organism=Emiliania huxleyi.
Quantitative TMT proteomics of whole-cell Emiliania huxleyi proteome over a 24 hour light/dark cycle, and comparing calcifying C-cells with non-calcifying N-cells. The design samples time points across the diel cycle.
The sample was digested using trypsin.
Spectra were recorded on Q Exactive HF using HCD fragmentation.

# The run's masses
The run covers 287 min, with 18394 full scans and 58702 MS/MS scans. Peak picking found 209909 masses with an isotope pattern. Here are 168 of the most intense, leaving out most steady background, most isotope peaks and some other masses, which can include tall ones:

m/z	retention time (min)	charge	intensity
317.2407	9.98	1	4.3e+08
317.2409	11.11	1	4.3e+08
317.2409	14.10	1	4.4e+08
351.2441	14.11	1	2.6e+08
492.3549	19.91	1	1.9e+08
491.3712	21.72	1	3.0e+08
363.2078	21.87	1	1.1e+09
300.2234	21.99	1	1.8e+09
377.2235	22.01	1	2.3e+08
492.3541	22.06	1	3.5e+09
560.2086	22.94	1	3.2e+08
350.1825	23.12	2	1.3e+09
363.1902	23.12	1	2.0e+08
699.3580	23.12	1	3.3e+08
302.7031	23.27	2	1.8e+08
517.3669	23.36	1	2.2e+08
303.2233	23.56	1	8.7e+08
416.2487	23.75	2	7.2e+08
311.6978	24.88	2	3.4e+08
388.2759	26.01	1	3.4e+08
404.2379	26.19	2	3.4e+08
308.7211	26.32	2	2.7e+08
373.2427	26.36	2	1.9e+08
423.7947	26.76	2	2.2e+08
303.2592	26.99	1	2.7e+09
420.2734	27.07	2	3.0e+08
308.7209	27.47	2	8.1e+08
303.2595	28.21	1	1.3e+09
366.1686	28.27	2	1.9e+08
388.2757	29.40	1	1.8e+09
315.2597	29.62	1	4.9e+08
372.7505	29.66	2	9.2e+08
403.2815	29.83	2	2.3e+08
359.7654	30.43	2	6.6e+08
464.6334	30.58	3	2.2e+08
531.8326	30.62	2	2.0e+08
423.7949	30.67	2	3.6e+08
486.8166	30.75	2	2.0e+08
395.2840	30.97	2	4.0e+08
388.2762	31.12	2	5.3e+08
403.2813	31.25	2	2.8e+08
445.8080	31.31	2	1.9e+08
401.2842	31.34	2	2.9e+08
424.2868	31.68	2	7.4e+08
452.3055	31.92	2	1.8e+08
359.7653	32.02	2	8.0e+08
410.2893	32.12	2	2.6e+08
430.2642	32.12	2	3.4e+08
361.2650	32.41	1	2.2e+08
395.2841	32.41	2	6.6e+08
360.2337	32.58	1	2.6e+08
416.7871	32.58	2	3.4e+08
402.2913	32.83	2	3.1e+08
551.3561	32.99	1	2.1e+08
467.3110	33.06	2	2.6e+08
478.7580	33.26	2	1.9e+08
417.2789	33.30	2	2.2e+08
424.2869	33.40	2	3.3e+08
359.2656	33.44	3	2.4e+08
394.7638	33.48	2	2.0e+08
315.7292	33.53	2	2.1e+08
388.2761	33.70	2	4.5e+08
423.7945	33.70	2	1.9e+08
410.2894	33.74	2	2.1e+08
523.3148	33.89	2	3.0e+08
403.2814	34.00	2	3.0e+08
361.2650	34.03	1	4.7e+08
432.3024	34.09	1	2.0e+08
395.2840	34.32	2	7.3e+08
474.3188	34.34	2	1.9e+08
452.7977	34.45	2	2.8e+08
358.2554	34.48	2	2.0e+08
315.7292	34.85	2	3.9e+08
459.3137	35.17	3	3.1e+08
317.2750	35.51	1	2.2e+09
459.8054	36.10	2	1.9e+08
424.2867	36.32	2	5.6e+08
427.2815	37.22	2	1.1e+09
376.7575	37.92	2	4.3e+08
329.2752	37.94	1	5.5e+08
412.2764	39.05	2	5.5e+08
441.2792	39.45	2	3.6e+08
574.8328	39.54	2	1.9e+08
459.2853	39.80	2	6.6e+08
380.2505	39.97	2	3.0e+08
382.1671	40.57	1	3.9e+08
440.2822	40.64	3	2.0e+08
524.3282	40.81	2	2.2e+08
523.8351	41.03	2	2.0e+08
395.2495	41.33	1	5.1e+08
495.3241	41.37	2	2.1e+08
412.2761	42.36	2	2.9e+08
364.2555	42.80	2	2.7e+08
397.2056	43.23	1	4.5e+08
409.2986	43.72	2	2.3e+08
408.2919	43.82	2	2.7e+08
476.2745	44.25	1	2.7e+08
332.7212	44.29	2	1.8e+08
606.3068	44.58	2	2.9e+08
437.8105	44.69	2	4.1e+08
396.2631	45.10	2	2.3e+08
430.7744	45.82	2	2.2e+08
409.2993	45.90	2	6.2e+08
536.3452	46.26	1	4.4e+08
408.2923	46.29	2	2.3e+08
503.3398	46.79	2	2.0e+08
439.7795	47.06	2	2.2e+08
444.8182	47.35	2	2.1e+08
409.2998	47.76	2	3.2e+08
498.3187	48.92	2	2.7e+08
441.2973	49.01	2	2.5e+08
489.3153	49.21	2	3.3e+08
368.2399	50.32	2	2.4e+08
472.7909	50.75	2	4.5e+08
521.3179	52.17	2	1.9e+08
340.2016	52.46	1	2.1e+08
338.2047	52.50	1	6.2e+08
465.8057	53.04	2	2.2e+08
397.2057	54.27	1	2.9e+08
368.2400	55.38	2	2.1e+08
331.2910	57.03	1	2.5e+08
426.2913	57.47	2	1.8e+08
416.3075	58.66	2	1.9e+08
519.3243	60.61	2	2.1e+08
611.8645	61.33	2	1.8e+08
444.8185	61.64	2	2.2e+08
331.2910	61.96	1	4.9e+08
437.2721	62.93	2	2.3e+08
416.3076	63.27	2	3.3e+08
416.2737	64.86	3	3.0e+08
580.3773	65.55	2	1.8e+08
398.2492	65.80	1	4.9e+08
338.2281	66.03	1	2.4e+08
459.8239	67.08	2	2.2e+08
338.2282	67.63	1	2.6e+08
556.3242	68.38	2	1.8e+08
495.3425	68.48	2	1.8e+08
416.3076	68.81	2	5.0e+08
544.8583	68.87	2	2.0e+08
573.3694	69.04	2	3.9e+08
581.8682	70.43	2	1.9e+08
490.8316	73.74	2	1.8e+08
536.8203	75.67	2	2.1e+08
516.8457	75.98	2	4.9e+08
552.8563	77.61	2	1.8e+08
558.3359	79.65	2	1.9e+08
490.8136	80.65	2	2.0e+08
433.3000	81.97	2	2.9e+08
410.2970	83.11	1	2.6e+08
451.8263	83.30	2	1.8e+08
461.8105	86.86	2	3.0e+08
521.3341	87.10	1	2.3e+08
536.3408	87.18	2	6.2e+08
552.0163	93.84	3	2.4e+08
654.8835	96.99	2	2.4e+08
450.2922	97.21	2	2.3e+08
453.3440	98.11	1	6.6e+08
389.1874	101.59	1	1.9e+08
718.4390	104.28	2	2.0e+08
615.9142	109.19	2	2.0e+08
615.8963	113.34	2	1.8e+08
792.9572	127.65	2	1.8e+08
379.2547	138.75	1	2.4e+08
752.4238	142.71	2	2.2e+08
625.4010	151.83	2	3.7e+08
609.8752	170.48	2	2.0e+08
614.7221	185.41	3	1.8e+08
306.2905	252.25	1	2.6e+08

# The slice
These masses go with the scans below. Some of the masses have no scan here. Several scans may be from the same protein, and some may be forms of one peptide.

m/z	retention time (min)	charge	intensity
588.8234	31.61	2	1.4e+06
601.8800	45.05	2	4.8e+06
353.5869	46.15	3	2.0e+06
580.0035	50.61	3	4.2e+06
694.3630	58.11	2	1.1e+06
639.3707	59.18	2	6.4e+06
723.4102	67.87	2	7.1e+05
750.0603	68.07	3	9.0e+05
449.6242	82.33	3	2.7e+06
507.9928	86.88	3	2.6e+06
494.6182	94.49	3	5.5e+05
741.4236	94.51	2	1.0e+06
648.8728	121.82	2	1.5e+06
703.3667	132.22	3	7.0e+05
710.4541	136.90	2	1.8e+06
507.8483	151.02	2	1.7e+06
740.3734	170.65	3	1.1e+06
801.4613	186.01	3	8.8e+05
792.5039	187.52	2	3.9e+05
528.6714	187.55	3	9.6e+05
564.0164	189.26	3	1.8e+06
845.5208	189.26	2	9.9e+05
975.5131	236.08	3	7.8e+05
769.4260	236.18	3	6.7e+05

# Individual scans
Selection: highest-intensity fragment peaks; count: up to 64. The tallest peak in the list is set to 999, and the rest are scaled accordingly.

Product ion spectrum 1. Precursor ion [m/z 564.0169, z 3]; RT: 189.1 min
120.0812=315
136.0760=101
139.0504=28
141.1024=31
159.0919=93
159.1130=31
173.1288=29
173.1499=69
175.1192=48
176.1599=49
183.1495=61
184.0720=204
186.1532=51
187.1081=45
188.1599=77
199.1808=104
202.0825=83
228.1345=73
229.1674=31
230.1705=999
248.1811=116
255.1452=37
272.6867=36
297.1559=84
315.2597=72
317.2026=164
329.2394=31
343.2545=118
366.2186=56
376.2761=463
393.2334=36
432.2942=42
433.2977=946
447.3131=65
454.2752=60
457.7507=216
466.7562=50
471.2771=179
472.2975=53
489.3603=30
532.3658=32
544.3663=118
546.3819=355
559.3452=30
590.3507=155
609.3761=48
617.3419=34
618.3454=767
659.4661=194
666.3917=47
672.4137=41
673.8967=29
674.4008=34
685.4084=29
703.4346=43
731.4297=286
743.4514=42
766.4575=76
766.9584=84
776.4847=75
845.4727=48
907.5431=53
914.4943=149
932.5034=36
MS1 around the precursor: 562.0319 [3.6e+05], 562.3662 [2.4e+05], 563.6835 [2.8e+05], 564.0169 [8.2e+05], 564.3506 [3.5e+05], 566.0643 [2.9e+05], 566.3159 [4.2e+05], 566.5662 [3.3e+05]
Peak identities: 120.08 immonium F, 159.11 internal SV-CO, 184.07 internal NS-H2O, 187.11 internal SV, 202.08 internal NS, 228.13 internal IN, 230.17 intact tag, 317.20 b1, 376.28 y1, 433.30 y2, 471.28 b3, 546.38 y3, 590.35 a4, 618.35 b4, 659.47 y4, 703.43 a5, 731.43 b5, 845.47 b6, 914.49 b7-H2O, 932.50 b7
Best match: [+229.1629]-SPGFINSVLIGK[+229.1629] (near certain)

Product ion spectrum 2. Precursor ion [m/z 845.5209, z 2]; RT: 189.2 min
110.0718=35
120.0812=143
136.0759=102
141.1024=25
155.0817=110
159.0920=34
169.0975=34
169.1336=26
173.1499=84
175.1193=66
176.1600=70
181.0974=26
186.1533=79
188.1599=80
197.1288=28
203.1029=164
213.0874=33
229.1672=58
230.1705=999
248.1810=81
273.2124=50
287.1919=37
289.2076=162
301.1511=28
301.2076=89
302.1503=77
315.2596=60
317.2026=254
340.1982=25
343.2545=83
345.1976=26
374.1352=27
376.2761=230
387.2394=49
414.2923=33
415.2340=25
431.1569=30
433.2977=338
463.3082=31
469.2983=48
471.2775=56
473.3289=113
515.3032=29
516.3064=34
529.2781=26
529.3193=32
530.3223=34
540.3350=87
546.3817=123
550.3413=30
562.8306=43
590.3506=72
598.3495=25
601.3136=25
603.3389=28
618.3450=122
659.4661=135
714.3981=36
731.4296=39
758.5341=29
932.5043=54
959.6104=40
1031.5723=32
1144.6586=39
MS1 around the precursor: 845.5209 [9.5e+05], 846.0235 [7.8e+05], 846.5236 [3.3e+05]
Same neutral mass as scan 1, at another charge and at about the same time. The peaks in common include that scan's b3, b4, b5, b7, y1, y2, y3 and y4.
Peak identities: 120.08 immonium F, 230.17 intact tag, 289.21 a1, 301.15 internal NSV, 302.15 internal PGF, 317.20 b1, 376.28 y1, 415.23 internal PGFI, 433.30 y2, 471.28 b3, 529.28 internal PGFIN, 546.38 y3, 590.35 a4, 618.35 b4, 659.47 y4, 731.43 b5, 758.53 y5, 932.50 b7, 959.61 y7, 1031.57 b8, 1144.66 b9
Best match: [+229.1629]-SPGFINSVLIGK[+229.1629] (near certain)

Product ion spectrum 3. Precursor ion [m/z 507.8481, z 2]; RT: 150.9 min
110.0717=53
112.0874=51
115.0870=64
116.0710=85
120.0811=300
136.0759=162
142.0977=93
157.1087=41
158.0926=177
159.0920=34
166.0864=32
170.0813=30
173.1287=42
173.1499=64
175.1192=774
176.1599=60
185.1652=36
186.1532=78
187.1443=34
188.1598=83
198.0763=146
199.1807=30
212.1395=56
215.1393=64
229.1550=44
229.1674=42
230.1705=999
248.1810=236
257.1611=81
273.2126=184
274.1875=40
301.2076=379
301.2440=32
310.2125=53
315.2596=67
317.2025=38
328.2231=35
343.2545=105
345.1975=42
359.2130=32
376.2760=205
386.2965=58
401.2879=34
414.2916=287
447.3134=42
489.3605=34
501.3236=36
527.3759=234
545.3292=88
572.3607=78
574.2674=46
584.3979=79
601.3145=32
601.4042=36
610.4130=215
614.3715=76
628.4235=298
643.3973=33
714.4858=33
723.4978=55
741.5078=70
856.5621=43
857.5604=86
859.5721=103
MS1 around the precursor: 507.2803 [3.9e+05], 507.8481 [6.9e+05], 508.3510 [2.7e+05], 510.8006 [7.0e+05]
Peak identities: 112.09 immonium R-NH3, 157.11 y1-H2O, 158.09 y1-NH3, 175.12 y1, 187.14 internal LT-CO, 215.14 internal LT, 230.17 intact tag, 257.16 y2-NH3, 273.21 a1, 274.19 y2, 301.21 b1, 310.21 internal LLT-H2O, 328.22 internal LLT, 386.30 a2, 414.29 b2, 527.38 b3, 601.40 y5, 610.41 b4-H2O, 628.42 b4, 714.49 y6, 723.50 b5-H2O, 741.51 b5
Best match: [+229.1629]-ALLTLVR (likely)

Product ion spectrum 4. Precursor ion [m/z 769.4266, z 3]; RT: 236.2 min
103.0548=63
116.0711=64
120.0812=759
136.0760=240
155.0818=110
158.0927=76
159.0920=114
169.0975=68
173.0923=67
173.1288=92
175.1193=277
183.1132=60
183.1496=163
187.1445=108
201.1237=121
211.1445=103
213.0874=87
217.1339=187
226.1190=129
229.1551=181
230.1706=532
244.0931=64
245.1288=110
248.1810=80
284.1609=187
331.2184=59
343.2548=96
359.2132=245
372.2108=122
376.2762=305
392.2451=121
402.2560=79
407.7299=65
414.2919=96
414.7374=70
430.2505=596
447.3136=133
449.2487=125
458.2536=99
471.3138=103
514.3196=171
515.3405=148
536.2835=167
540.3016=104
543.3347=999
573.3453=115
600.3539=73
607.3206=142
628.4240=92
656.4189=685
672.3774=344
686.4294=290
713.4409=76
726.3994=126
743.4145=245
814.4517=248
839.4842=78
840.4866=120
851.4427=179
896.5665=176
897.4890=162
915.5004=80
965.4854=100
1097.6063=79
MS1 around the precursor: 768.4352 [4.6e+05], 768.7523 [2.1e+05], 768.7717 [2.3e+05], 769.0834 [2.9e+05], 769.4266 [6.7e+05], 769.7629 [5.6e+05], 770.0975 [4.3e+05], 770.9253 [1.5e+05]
Peak identities: 120.08 immonium F, 136.08 immonium Y, 158.09 y1-NH3, 175.12 y1, 230.17 intact tag, 343.25 b1, 414.29 b2, 515.34 a3, 536.28 y4, 543.33 b3, 607.32 y5, 672.38 b4, 743.41 b5, 814.45 b6, 851.44 y7, 897.49 b7-H2O, 915.50 b7, 965.49 y8, 1097.61 b9-H2O
Best match: [+229.1629]-LAEEAATLSLLNPFAPTYR (near certain)

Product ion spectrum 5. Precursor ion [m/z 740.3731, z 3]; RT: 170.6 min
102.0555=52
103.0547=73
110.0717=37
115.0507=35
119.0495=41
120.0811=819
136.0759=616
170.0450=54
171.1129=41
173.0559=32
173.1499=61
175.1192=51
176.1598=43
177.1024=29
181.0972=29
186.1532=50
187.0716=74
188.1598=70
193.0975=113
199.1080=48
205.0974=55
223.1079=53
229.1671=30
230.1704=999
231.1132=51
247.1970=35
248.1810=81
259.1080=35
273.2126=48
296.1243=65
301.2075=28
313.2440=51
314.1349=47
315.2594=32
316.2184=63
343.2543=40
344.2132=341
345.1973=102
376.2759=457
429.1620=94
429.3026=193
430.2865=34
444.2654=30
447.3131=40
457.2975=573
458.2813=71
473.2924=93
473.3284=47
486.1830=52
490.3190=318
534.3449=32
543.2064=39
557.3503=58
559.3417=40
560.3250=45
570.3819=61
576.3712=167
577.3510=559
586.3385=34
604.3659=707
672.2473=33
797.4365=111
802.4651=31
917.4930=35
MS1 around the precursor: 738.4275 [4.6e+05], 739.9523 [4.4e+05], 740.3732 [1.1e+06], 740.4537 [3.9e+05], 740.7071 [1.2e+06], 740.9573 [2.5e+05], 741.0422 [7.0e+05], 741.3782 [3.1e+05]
Peak identities: 102.06 immonium E, 115.05 internal GG, 120.08 immonium F, 136.08 immonium Y, 171.11 internal PT-CO, 173.06 internal DG, 177.10 internal FG-CO, 181.10 internal PT-H2O, 187.07 internal GE, 199.11 internal PT, 205.10 internal FG, 230.17 intact tag, 296.12 internal PTD-H2O, 314.13 internal PTD, 316.22 a1, 344.21 b1, 376.28 y1, 429.16 internal PTDD, 429.30 a2, 457.30 b2, 473.29 y2-NH3, 486.18 internal PTDDG, 490.32 y2, 543.21 internal PTDDGG, 559.34 y3-H2O, 560.33 y3-NH3, 576.37 a3, 577.35 y3, 604.37 b3, 797.44 y5, 802.47 b5, 917.49 b6
Best match: [+229.1629]-NLFPTDDGGEFGYSNK[+229.1629] (near certain)

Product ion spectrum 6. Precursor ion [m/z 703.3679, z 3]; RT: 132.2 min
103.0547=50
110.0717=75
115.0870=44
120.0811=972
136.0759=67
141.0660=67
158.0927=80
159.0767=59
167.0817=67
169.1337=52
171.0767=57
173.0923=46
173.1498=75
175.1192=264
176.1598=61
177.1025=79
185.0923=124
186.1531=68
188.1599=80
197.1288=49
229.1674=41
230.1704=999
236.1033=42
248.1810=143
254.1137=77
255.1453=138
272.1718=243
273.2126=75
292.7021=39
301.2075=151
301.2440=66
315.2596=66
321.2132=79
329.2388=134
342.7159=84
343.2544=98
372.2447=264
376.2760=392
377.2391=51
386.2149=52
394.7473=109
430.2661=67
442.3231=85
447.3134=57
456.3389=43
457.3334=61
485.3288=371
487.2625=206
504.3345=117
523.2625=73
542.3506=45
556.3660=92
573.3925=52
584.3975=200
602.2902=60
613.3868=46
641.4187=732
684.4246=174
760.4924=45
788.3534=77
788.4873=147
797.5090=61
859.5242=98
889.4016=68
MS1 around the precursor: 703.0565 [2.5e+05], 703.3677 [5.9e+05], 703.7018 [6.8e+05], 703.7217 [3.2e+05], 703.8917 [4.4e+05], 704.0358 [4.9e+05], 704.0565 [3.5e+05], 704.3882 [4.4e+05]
Peak identities: 120.08 immonium F, 141.07 internal AS-H2O, 158.09 y1-NH3, 159.08 internal AS, 173.09 internal TA, 175.12 y1, 230.17 intact tag, 255.15 y2-NH3, 272.17 y2, 273.21 a1, 301.21 b1, 372.24 b2, 386.21 y3, 457.33 a3, 485.33 b3, 487.26 y4, 584.40 b4, 602.29 y5, 641.42 b5, 760.49 a6, 788.35 y7, 788.49 b6, 859.52 b7, 889.40 y8
Best match: [+229.1629]-AAIVGFASTTATGEDTNPR (near certain)

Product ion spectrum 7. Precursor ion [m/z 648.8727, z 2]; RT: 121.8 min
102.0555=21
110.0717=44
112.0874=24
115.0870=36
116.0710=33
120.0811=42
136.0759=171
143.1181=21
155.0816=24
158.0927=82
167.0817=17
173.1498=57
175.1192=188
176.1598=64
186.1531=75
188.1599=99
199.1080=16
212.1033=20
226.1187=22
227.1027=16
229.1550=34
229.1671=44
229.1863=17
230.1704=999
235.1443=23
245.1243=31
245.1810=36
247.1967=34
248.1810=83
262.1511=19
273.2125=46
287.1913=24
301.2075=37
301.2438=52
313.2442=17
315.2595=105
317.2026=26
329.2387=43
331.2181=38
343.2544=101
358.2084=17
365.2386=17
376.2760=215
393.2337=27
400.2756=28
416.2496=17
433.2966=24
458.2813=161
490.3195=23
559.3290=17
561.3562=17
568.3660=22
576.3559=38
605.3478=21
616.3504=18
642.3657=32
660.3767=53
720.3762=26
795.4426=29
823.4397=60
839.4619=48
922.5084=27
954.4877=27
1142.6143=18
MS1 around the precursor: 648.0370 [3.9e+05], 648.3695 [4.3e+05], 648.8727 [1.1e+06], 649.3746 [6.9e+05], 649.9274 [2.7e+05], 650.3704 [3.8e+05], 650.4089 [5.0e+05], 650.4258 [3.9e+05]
Peak identities: 112.09 immonium R-NH3, 136.08 immonium Y, 158.09 y1-NH3, 175.12 y1, 230.17 intact tag, 245.12 y2-NH3, 262.15 y2, 315.26 a1, 343.25 b1, 358.21 y3-NH3, 458.28 b2, 559.33 b3, 642.37 b4-H2O, 660.38 b4, 795.44 a5, 823.44 b5, 839.46 y7, 922.51 b6, 954.49 y8
Best match: [+229.1629]-IDTTYVLSR (near certain)

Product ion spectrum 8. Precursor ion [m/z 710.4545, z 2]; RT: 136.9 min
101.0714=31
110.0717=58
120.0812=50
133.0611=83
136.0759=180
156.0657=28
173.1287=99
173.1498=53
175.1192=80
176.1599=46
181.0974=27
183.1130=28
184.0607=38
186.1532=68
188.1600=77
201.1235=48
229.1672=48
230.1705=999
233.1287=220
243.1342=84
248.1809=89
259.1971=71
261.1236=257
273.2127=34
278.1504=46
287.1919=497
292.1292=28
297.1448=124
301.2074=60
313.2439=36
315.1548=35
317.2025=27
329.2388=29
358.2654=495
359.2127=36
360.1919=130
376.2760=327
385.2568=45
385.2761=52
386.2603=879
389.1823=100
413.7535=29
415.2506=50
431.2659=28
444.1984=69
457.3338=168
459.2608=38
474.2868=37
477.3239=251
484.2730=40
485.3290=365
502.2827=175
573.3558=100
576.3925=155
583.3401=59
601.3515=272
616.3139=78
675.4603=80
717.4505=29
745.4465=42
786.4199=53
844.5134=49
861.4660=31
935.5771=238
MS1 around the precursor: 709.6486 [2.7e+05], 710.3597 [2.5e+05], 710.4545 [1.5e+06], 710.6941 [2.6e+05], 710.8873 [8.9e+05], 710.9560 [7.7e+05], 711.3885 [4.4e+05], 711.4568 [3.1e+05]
Peak identities: 136.08 immonium Y, 173.13 internal VT-CO, 183.11 internal VT-H2O, 201.12 internal VT, 230.17 intact tag, 233.13 internal PY-CO, 259.20 a1, 261.12 internal PY, 287.19 b1, 358.27 a2, 360.19 internal VPY, 376.28 y1, 386.26 b2, 457.33 a3, 459.26 internal VVPY, 477.32 y2, 485.33 b3, 576.39 y3, 675.46 y4, 717.45 a5, 745.45 b5, 844.51 b6, 935.58 y6
Best match: [+229.1629]-GVVPYVVTK[+229.1629] (near certain)

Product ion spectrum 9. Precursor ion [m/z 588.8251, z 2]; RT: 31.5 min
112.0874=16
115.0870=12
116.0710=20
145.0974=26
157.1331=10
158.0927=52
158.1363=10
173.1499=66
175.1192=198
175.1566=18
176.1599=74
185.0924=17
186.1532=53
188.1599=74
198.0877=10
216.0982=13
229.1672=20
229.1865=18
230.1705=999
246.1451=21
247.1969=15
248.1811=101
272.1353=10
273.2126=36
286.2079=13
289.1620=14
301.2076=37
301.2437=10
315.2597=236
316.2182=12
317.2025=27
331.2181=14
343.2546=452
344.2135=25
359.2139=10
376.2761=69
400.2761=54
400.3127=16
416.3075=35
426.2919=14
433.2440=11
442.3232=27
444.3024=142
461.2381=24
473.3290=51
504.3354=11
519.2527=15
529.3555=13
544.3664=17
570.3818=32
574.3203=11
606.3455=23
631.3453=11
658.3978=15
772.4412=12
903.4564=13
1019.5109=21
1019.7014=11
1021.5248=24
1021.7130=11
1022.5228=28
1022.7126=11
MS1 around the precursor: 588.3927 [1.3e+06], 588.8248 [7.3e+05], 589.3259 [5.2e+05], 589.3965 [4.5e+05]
Peak identities: 112.09 immonium R-NH3, 158.09 y1-NH3, 175.12 y1, 230.17 intact tag, 315.26 a1, 343.25 b1, 442.32 b2, 519.25 y4, 529.36 b3, 658.40 b4, 772.44 b5
Best match: [+229.1629]-LVSENTER (likely)

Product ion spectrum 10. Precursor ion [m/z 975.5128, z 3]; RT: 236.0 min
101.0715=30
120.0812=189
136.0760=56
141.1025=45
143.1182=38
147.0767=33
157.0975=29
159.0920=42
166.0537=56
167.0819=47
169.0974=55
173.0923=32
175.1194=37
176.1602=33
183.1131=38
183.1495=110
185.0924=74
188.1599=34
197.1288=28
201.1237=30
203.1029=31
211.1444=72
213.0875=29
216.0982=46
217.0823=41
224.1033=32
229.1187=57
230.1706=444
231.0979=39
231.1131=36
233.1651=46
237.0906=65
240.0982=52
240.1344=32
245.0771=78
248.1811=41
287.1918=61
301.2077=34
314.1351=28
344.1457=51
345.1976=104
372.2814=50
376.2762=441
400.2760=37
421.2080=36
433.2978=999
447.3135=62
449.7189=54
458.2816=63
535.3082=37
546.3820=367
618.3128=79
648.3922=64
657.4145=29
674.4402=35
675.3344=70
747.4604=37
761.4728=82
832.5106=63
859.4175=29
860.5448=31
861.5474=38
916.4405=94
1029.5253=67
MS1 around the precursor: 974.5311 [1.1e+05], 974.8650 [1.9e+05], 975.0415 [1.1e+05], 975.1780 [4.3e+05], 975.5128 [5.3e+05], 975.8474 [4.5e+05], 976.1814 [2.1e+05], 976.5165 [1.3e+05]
Peak identities: 101.07 immonium Q, 120.08 immonium F, 157.10 internal PS-CO, 167.08 internal PS-H2O, 185.09 internal PS, 201.12 internal ID-CO, 203.10 internal TT, 213.09 internal TE-H2O, 216.10 internal SQ, 217.08 internal DE-CO, 229.12 internal ID, 230.17 intact tag, 231.10 internal TE, 245.08 internal DE, 344.15 internal DEV, 345.20 b1, 376.28 y1, 433.30 y2, 458.28 b2, 546.38 y3, 618.31 b3, 657.41 y4-NH3, 674.44 y4, 675.33 b4, 761.47 y5, 832.51 y6, 859.42 b6, 916.44 b7, 1029.53 b8
Best match: [+229.1629]-DLC[+57.0215]GPSGLTTEQFIDEVASQIGK[+229.1629] with an M+1 precursor (near certain)

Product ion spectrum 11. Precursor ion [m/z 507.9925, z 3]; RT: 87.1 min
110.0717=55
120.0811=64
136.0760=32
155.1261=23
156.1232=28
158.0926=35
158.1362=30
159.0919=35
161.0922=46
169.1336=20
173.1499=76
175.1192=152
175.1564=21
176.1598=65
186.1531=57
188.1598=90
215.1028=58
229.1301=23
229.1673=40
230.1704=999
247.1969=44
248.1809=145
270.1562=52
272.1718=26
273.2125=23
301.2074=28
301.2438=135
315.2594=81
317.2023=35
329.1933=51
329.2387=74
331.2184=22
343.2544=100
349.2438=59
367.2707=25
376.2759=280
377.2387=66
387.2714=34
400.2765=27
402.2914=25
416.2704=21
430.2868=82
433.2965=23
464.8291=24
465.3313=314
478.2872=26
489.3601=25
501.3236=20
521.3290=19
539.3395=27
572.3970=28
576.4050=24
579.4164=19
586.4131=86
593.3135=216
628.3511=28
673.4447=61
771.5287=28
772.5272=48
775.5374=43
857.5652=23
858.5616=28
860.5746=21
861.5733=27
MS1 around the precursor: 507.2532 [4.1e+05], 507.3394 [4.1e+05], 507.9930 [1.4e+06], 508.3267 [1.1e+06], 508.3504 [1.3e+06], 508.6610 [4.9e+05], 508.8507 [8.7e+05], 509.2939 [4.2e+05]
Peak identities: 120.08 immonium F, 230.17 intact tag, 349.24 a1, 367.27 y2^2, 376.28 y1, 377.24 b1, 465.33 y4^2, 478.29 b2, 593.31 b3
Best match: [+229.1629]-FTDPVK[+229.1629]K[+229.1629] (likely)

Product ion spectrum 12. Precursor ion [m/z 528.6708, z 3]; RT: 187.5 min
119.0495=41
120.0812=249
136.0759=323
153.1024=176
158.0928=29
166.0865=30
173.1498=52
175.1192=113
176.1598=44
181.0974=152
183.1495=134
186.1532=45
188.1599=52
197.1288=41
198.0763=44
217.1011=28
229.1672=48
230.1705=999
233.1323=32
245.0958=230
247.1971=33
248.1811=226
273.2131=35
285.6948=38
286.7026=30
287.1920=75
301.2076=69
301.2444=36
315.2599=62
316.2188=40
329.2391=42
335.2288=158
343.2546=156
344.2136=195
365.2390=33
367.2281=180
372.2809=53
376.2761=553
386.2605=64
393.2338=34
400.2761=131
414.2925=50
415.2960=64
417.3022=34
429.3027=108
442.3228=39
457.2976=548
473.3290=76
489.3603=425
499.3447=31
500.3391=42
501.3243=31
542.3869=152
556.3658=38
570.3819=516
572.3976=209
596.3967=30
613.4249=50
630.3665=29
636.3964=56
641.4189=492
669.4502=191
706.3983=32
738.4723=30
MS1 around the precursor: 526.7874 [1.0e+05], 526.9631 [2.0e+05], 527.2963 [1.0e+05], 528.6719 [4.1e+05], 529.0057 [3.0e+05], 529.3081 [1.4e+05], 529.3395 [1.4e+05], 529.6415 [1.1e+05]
Peak identities: 230.17 intact tag, 315.26 a1, 335.23 y4-CH4SO^2, 343.25 b1, 367.23 y4^2, 376.28 y1, 429.30 a2, 457.30 b2, 489.36 y2, 542.39 a3, 570.38 b3, 572.40 y3-CH4SO, 613.42 a4, 636.40 y3, 641.42 b4, 669.45 y4-CH4SO, 738.47 b5
Best match: [+229.1629]-LNLAPIPM[+15.9949]IK[+229.1629] (near certain)

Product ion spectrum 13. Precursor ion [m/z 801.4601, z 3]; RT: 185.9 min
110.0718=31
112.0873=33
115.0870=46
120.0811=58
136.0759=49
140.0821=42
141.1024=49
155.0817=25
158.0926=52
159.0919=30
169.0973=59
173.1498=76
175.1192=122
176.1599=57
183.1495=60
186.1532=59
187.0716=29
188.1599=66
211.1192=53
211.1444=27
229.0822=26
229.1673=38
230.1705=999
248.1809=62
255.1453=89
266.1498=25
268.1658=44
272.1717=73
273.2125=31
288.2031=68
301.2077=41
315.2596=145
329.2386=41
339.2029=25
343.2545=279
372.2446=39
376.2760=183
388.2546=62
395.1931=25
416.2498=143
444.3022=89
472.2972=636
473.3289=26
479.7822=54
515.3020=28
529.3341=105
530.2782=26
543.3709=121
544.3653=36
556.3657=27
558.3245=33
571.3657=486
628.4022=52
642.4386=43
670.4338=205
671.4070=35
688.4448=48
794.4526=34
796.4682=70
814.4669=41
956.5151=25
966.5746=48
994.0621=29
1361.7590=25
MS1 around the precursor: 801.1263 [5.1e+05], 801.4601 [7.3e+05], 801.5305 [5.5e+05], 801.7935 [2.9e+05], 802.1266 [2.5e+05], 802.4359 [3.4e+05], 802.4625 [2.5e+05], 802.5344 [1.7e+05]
Peak identities: 112.09 immonium R-NH3, 158.09 y1-NH3, 159.09 immonium W, 175.12 y1, 230.17 intact tag, 255.15 y2-NH3, 272.17 y2, 388.25 a1, 416.25 b1, 529.33 b2, 628.40 b3, 794.45 y16^2, 796.47 y8, 814.47 b5, 966.57 y10
Best match: [+229.1629]-WLVGEARPPAEGLPLGASVPR with an M+1 precursor (very likely)

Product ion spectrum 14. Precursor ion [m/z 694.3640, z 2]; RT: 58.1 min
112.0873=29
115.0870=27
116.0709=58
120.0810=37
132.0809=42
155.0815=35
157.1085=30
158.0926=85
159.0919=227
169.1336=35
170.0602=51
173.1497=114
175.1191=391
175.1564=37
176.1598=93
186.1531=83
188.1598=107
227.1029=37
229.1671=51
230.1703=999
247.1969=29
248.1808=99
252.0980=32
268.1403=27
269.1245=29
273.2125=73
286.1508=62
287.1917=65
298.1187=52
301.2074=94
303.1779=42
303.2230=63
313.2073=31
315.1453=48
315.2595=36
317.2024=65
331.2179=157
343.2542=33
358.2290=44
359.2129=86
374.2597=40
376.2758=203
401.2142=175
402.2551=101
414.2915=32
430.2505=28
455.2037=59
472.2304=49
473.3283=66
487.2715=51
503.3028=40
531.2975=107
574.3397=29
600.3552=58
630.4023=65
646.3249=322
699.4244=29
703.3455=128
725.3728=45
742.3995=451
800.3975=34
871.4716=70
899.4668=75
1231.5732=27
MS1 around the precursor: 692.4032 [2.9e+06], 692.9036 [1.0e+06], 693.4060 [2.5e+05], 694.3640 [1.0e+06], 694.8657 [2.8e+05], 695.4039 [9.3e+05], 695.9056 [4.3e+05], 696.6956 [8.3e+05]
Peak identities: 112.09 immonium R-NH3, 155.08 internal GP, 157.11 y1-H2O, 158.09 y1-NH3, 159.09 immonium W, 175.12 y1, 230.17 intact tag, 286.15 y2-NH3, 303.18 y2, 303.22 a1, 315.15 internal WQ, 331.22 b1, 374.26 a2, 402.26 b2, 472.23 y3-NH3, 503.30 a3, 531.30 b3, 646.32 b4, 703.35 b5, 725.37 y6-NH3, 742.40 y6, 800.40 b6, 871.47 a7, 899.47 b7
Best match: [+229.1629]-TAEDGPVWQR (near certain)

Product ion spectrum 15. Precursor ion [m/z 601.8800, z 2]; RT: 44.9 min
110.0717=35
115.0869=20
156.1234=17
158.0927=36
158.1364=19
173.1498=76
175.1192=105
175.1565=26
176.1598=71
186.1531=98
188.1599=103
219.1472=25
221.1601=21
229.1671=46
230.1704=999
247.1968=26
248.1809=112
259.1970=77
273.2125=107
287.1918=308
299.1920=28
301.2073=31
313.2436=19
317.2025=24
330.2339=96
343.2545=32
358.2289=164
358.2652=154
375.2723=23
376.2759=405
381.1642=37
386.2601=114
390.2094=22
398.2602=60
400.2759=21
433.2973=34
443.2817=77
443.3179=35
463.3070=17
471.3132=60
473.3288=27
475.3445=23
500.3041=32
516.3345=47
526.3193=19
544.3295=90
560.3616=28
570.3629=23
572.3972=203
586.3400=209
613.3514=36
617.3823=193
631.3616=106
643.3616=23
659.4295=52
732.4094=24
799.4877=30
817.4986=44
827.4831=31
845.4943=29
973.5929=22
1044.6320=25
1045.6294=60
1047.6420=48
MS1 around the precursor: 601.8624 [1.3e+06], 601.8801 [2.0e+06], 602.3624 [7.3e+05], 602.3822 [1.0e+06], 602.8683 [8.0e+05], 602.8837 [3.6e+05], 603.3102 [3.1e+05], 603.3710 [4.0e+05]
Peak identities: 230.17 intact tag, 259.20 a1, 287.19 b1, 358.27 a2, 376.28 y1, 386.26 b2, 443.28 b3, 475.34 y2, 516.33 a4, 526.32 b4-H2O, 544.33 b4, 572.40 y3, 613.35 b5-H2O, 631.36 b5, 659.43 y4, 799.49 y6-H2O, 817.50 y6, 827.48 b7
Best match: [+229.1629]-GVGTSPVK[+229.1629] (near certain)
Further peaks fit a co-eluting peptide: [+229.1629]-GALDGPSK[+229.1629], 2+, precursor 601.86. Ions: 358.23 b2, 463.31 y2, 471.31 b3, 560.36 y3, 586.34 b4, 617.38 y4, 643.36 b5, 732.41 y5, 845.49 y6

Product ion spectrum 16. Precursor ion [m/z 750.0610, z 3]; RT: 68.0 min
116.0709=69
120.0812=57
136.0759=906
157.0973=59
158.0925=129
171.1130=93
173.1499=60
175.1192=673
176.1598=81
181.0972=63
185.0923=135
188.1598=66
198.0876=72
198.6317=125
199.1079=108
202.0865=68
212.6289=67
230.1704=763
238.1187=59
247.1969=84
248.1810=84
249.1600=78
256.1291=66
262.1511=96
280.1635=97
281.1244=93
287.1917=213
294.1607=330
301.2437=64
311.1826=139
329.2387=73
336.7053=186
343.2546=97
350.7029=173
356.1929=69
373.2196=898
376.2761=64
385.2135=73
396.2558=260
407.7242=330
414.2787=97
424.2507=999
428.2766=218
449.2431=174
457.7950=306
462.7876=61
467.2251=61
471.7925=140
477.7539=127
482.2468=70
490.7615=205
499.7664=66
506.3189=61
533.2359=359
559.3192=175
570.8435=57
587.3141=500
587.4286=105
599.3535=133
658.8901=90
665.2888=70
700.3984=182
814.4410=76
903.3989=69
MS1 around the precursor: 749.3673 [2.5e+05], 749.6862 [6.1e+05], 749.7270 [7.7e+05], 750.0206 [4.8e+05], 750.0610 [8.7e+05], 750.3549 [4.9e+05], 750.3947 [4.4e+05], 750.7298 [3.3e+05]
Peak identities: 120.08 immonium F, 158.09 y1-NH3, 175.12 y1, 230.17 intact tag, 238.12 internal PTG-H2O, 256.13 internal PTG, 356.19 y3-NH3, 373.22 y3, 428.28 b4^2, 462.79 b5-H2O^2, 471.79 b5^2, 570.84 b7^2, 587.43 b1, 599.35 b8^2, 903.40 y8
Best match: [+229.1629]-K[+229.1629]GPNSPTGFGPTC[+57.0215]DPTR with an M+1 precursor (near certain)

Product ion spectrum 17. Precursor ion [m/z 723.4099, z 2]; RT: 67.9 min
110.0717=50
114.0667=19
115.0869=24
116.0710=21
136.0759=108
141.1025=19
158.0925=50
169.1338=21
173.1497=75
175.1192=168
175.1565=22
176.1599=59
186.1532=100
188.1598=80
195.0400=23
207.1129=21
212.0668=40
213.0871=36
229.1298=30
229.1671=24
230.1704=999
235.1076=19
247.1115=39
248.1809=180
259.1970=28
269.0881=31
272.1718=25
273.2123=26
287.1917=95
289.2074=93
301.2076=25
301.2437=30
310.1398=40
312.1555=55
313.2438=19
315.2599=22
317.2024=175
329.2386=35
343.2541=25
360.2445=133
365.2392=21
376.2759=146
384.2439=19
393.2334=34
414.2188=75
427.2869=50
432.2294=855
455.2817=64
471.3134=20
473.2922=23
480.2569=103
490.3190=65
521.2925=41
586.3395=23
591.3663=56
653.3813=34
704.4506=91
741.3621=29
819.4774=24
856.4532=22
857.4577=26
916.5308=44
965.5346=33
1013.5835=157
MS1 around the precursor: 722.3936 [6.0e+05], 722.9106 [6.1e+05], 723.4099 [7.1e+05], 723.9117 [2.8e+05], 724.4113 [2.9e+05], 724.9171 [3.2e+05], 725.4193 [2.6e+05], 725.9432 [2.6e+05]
Peak identities: 230.17 intact tag, 289.21 a1, 310.14 internal DPP, 317.20 b1, 376.28 y1, 414.22 b2-H2O, 432.23 b2, 473.29 y2-NH3, 490.32 y2, 591.37 y3, 704.45 y4, 741.36 b5, 819.48 y5, 916.53 y6, 1013.58 y7
Best match: [+229.1629]-SDPPDLTNK[+229.1629] with an M+1 precursor (near certain)

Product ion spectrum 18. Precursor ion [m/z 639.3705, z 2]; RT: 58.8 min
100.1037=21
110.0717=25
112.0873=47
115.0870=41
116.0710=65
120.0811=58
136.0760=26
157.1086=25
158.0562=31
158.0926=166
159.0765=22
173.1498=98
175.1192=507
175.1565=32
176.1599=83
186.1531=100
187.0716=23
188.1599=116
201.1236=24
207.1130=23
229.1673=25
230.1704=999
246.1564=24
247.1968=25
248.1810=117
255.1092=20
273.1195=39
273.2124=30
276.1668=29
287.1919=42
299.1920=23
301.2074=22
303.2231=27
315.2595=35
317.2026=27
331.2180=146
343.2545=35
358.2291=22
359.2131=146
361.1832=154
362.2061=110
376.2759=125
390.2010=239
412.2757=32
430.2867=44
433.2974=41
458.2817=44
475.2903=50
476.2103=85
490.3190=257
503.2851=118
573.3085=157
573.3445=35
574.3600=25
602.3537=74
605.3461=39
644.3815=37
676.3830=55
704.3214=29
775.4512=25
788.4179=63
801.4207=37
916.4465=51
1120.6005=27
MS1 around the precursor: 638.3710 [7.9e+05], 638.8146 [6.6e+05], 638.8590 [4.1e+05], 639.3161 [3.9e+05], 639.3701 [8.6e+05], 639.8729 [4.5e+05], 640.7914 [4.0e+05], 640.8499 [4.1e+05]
Peak identities: 230.17 intact tag, 362.21 a1, 376.28 y1, 390.20 b1, 433.30 y2, 475.29 a2, 490.32 y3, 503.29 b2, 574.36 a3, 602.35 b3, 605.35 y4, 676.38 y5, 775.45 y6, 788.42 b5
Best match: [+229.1629]-C[+57.0215]LVADGGK[+229.1629] (near certain)

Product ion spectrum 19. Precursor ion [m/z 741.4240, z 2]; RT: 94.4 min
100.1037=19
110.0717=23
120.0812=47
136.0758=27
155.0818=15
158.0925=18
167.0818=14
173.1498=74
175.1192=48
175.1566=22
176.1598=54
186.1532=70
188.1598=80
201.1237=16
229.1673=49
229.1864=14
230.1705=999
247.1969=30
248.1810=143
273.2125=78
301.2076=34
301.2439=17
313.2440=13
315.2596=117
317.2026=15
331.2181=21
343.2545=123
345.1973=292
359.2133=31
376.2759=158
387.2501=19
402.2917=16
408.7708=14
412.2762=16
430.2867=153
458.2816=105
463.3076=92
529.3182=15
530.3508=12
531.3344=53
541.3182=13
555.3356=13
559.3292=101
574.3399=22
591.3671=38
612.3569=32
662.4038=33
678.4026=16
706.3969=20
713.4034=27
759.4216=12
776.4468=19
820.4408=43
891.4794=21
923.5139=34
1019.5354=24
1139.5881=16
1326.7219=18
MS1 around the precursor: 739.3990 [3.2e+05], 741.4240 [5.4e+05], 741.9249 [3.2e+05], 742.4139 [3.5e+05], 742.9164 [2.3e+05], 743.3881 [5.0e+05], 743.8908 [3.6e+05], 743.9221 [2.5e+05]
Peak identities: 120.08 immonium F, 230.17 intact tag, 315.26 a1, 343.25 b1, 376.28 y1, 402.29 a2, 412.28 b2-H2O, 430.29 b2, 463.31 y2, 531.33 a3, 541.32 b3-H2O, 559.33 b3, 574.34 y3-NH3, 591.37 y3, 662.40 y4, 678.40 a4, 706.40 b4, 759.42 y5-NH3, 776.45 y5, 820.44 b5, 891.48 b6, 923.51 y6, 1019.54 b7, 1139.59 y8
Best match: [+229.1629]-LSEFNAQSK[+229.1629] (near certain)

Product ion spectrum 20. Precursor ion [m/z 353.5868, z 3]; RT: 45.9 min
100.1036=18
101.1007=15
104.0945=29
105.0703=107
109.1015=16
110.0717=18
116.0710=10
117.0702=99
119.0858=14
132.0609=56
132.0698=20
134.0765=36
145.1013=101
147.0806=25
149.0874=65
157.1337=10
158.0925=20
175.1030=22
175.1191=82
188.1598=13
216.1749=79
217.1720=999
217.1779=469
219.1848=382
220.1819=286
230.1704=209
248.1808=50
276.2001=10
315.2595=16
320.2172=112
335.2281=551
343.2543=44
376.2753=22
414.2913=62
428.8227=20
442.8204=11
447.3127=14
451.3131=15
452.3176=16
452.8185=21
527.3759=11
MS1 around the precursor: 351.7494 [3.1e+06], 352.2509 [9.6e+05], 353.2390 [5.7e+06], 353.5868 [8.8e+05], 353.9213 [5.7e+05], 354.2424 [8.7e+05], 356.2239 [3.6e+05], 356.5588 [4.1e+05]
Peak identities: none made
Best match: unknown

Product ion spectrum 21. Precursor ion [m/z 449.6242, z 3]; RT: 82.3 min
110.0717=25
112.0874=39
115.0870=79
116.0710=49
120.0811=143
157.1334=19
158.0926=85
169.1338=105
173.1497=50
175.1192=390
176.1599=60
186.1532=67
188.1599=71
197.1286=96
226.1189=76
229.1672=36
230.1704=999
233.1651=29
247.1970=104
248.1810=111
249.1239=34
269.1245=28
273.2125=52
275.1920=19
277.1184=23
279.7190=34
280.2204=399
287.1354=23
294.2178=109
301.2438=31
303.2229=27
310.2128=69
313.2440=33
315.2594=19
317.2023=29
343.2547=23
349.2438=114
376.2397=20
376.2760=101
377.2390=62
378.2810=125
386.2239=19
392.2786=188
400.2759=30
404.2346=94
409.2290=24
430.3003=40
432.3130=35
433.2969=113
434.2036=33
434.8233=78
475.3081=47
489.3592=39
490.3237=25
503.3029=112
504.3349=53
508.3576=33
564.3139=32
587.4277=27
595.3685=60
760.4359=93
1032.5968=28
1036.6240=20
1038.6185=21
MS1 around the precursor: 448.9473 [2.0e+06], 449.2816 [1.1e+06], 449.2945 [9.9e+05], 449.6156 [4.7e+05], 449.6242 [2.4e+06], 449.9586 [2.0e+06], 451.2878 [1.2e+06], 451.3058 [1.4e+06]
Peak identities: 112.09 immonium R-NH3, 120.08 immonium F, 158.09 y1-NH3, 175.12 y1, 226.12 y3^2, 230.17 intact tag, 287.14 y2-NH3, 294.22 b1^2, 310.21 internal PVL, 392.28 b3^2, 434.20 y3-NH3, 564.31 y4, 587.43 b1, 760.44 y6
Best match: [+229.1629]-K[+229.1629]PVLFER (very likely)

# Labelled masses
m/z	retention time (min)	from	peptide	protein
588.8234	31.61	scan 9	[+229.1629]-LVSENTER (uncertain)	Glycerol-3-phosphate dehydrogenase [NAD(+)] (A0A7S3SSK7), if the peptide is right
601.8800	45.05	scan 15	[+229.1629]-GVGTSPVK[+229.1629]	Tyrosinase copper-binding domain-containing protein (R1D043)
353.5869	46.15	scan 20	not assigned	-
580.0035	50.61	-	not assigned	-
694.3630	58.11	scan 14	[+229.1629]-TAEDGPVWQR	Glycerol-3-phosphate dehydrogenase [NAD(+)] (A0A7S3SSK7)
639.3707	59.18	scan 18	[+229.1629]-C[+57.0215]LVADGGK[+229.1629]	EF-hand domain-containing protein (A0A7S3RFD1)
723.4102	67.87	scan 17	[+229.1629]-SDPPDLTNK[+229.1629] with an M+1 precursor	Tyrosinase copper-binding domain-containing protein (R1D043)
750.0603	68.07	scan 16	[+229.1629]-K[+229.1629]GPNSPTGFGPTC[+57.0215]DPTR with an M+1 precursor	Tyrosinase copper-binding domain-containing protein (R1D043)
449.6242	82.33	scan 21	[+229.1629]-K[+229.1629]PVLFER	EF-hand domain-containing protein (A0A7S3RFD1)
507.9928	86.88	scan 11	[+229.1629]-FTDPVK[+229.1629]K[+229.1629] (uncertain)	Tyrosinase copper-binding domain-containing protein (R1D043), if the peptide is right
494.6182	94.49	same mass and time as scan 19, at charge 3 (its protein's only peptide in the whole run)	[+229.1629]-LSEFNAQSK[+229.1629]	PDZ domain-containing protein (A0A7S3W2K2) (rests on one peptide)
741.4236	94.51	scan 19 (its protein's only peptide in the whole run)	[+229.1629]-LSEFNAQSK[+229.1629]	PDZ domain-containing protein (A0A7S3W2K2) (rests on one peptide)
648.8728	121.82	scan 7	[+229.1629]-IDTTYVLSR	U-box domain-containing protein (A0A7S3ST26)
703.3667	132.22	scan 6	[+229.1629]-AAIVGFASTTATGEDTNPR	U-box domain-containing protein (A0A7S3ST26)
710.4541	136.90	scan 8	[+229.1629]-GVVPYVVTK[+229.1629]	EF-hand domain-containing protein (A0A7S3RFD1)
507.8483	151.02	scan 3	[+229.1629]-ALLTLVR (uncertain)	U-box domain-containing protein (A0A7S3ST26), if the peptide is right
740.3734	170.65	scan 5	[+229.1629]-NLFPTDDGGEFGYSNK[+229.1629]	Tyrosinase copper-binding domain-containing protein (R1D043)
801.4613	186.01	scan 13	[+229.1629]-WLVGEARPPAEGLPLGASVPR with an M+1 precursor	U-box domain-containing protein (A0A7S3ST26)
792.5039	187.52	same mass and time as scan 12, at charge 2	[+229.1629]-LNLAPIPM[+15.9949]IK[+229.1629]	EF-hand domain-containing protein (A0A7S3RFD1)
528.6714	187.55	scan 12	[+229.1629]-LNLAPIPM[+15.9949]IK[+229.1629]	EF-hand domain-containing protein (A0A7S3RFD1)
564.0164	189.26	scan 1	[+229.1629]-SPGFINSVLIGK[+229.1629]	EF-hand domain-containing protein (A0A7S3RFD1)
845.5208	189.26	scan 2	[+229.1629]-SPGFINSVLIGK[+229.1629]	EF-hand domain-containing protein (A0A7S3RFD1)
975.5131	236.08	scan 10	[+229.1629]-DLC[+57.0215]GPSGLTTEQFIDEVASQIGK[+229.1629] with an M+1 precursor	EF-hand domain-containing protein (A0A7S3RFD1)
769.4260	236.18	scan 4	[+229.1629]-LAEEAATLSLLNPFAPTYR	U-box domain-containing protein (A0A7S3ST26)

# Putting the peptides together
- Scans 1, 2, 8, 10, 12, 18 and 21: 6 peptides of EF-hand domain-containing protein (EHUX00137_LOCUS1293, A0A7S3RFD1). These scans cover residues 157-163, 230-246, 327-338, 419-441 and 492-501 of its 507 residues.
- Scans 4, 6, 7 and 13: 4 peptides of U-box domain-containing protein (EHUX00137_LOCUS25791, A0A7S3ST26). These scans cover residues 196-214, 394-402, 561-581 and 723-741 of its 1123 residues. Scan 3 may belong here too.
- Scans 5, 15, 16 and 17: 4 peptides of Tyrosinase copper-binding domain-containing protein (EMIHUDRAFT_471310, R1D043). These scans cover residues 64-80, 361-368, 507-515 and 751-766 of its 797 residues. Scan 11 may belong here too.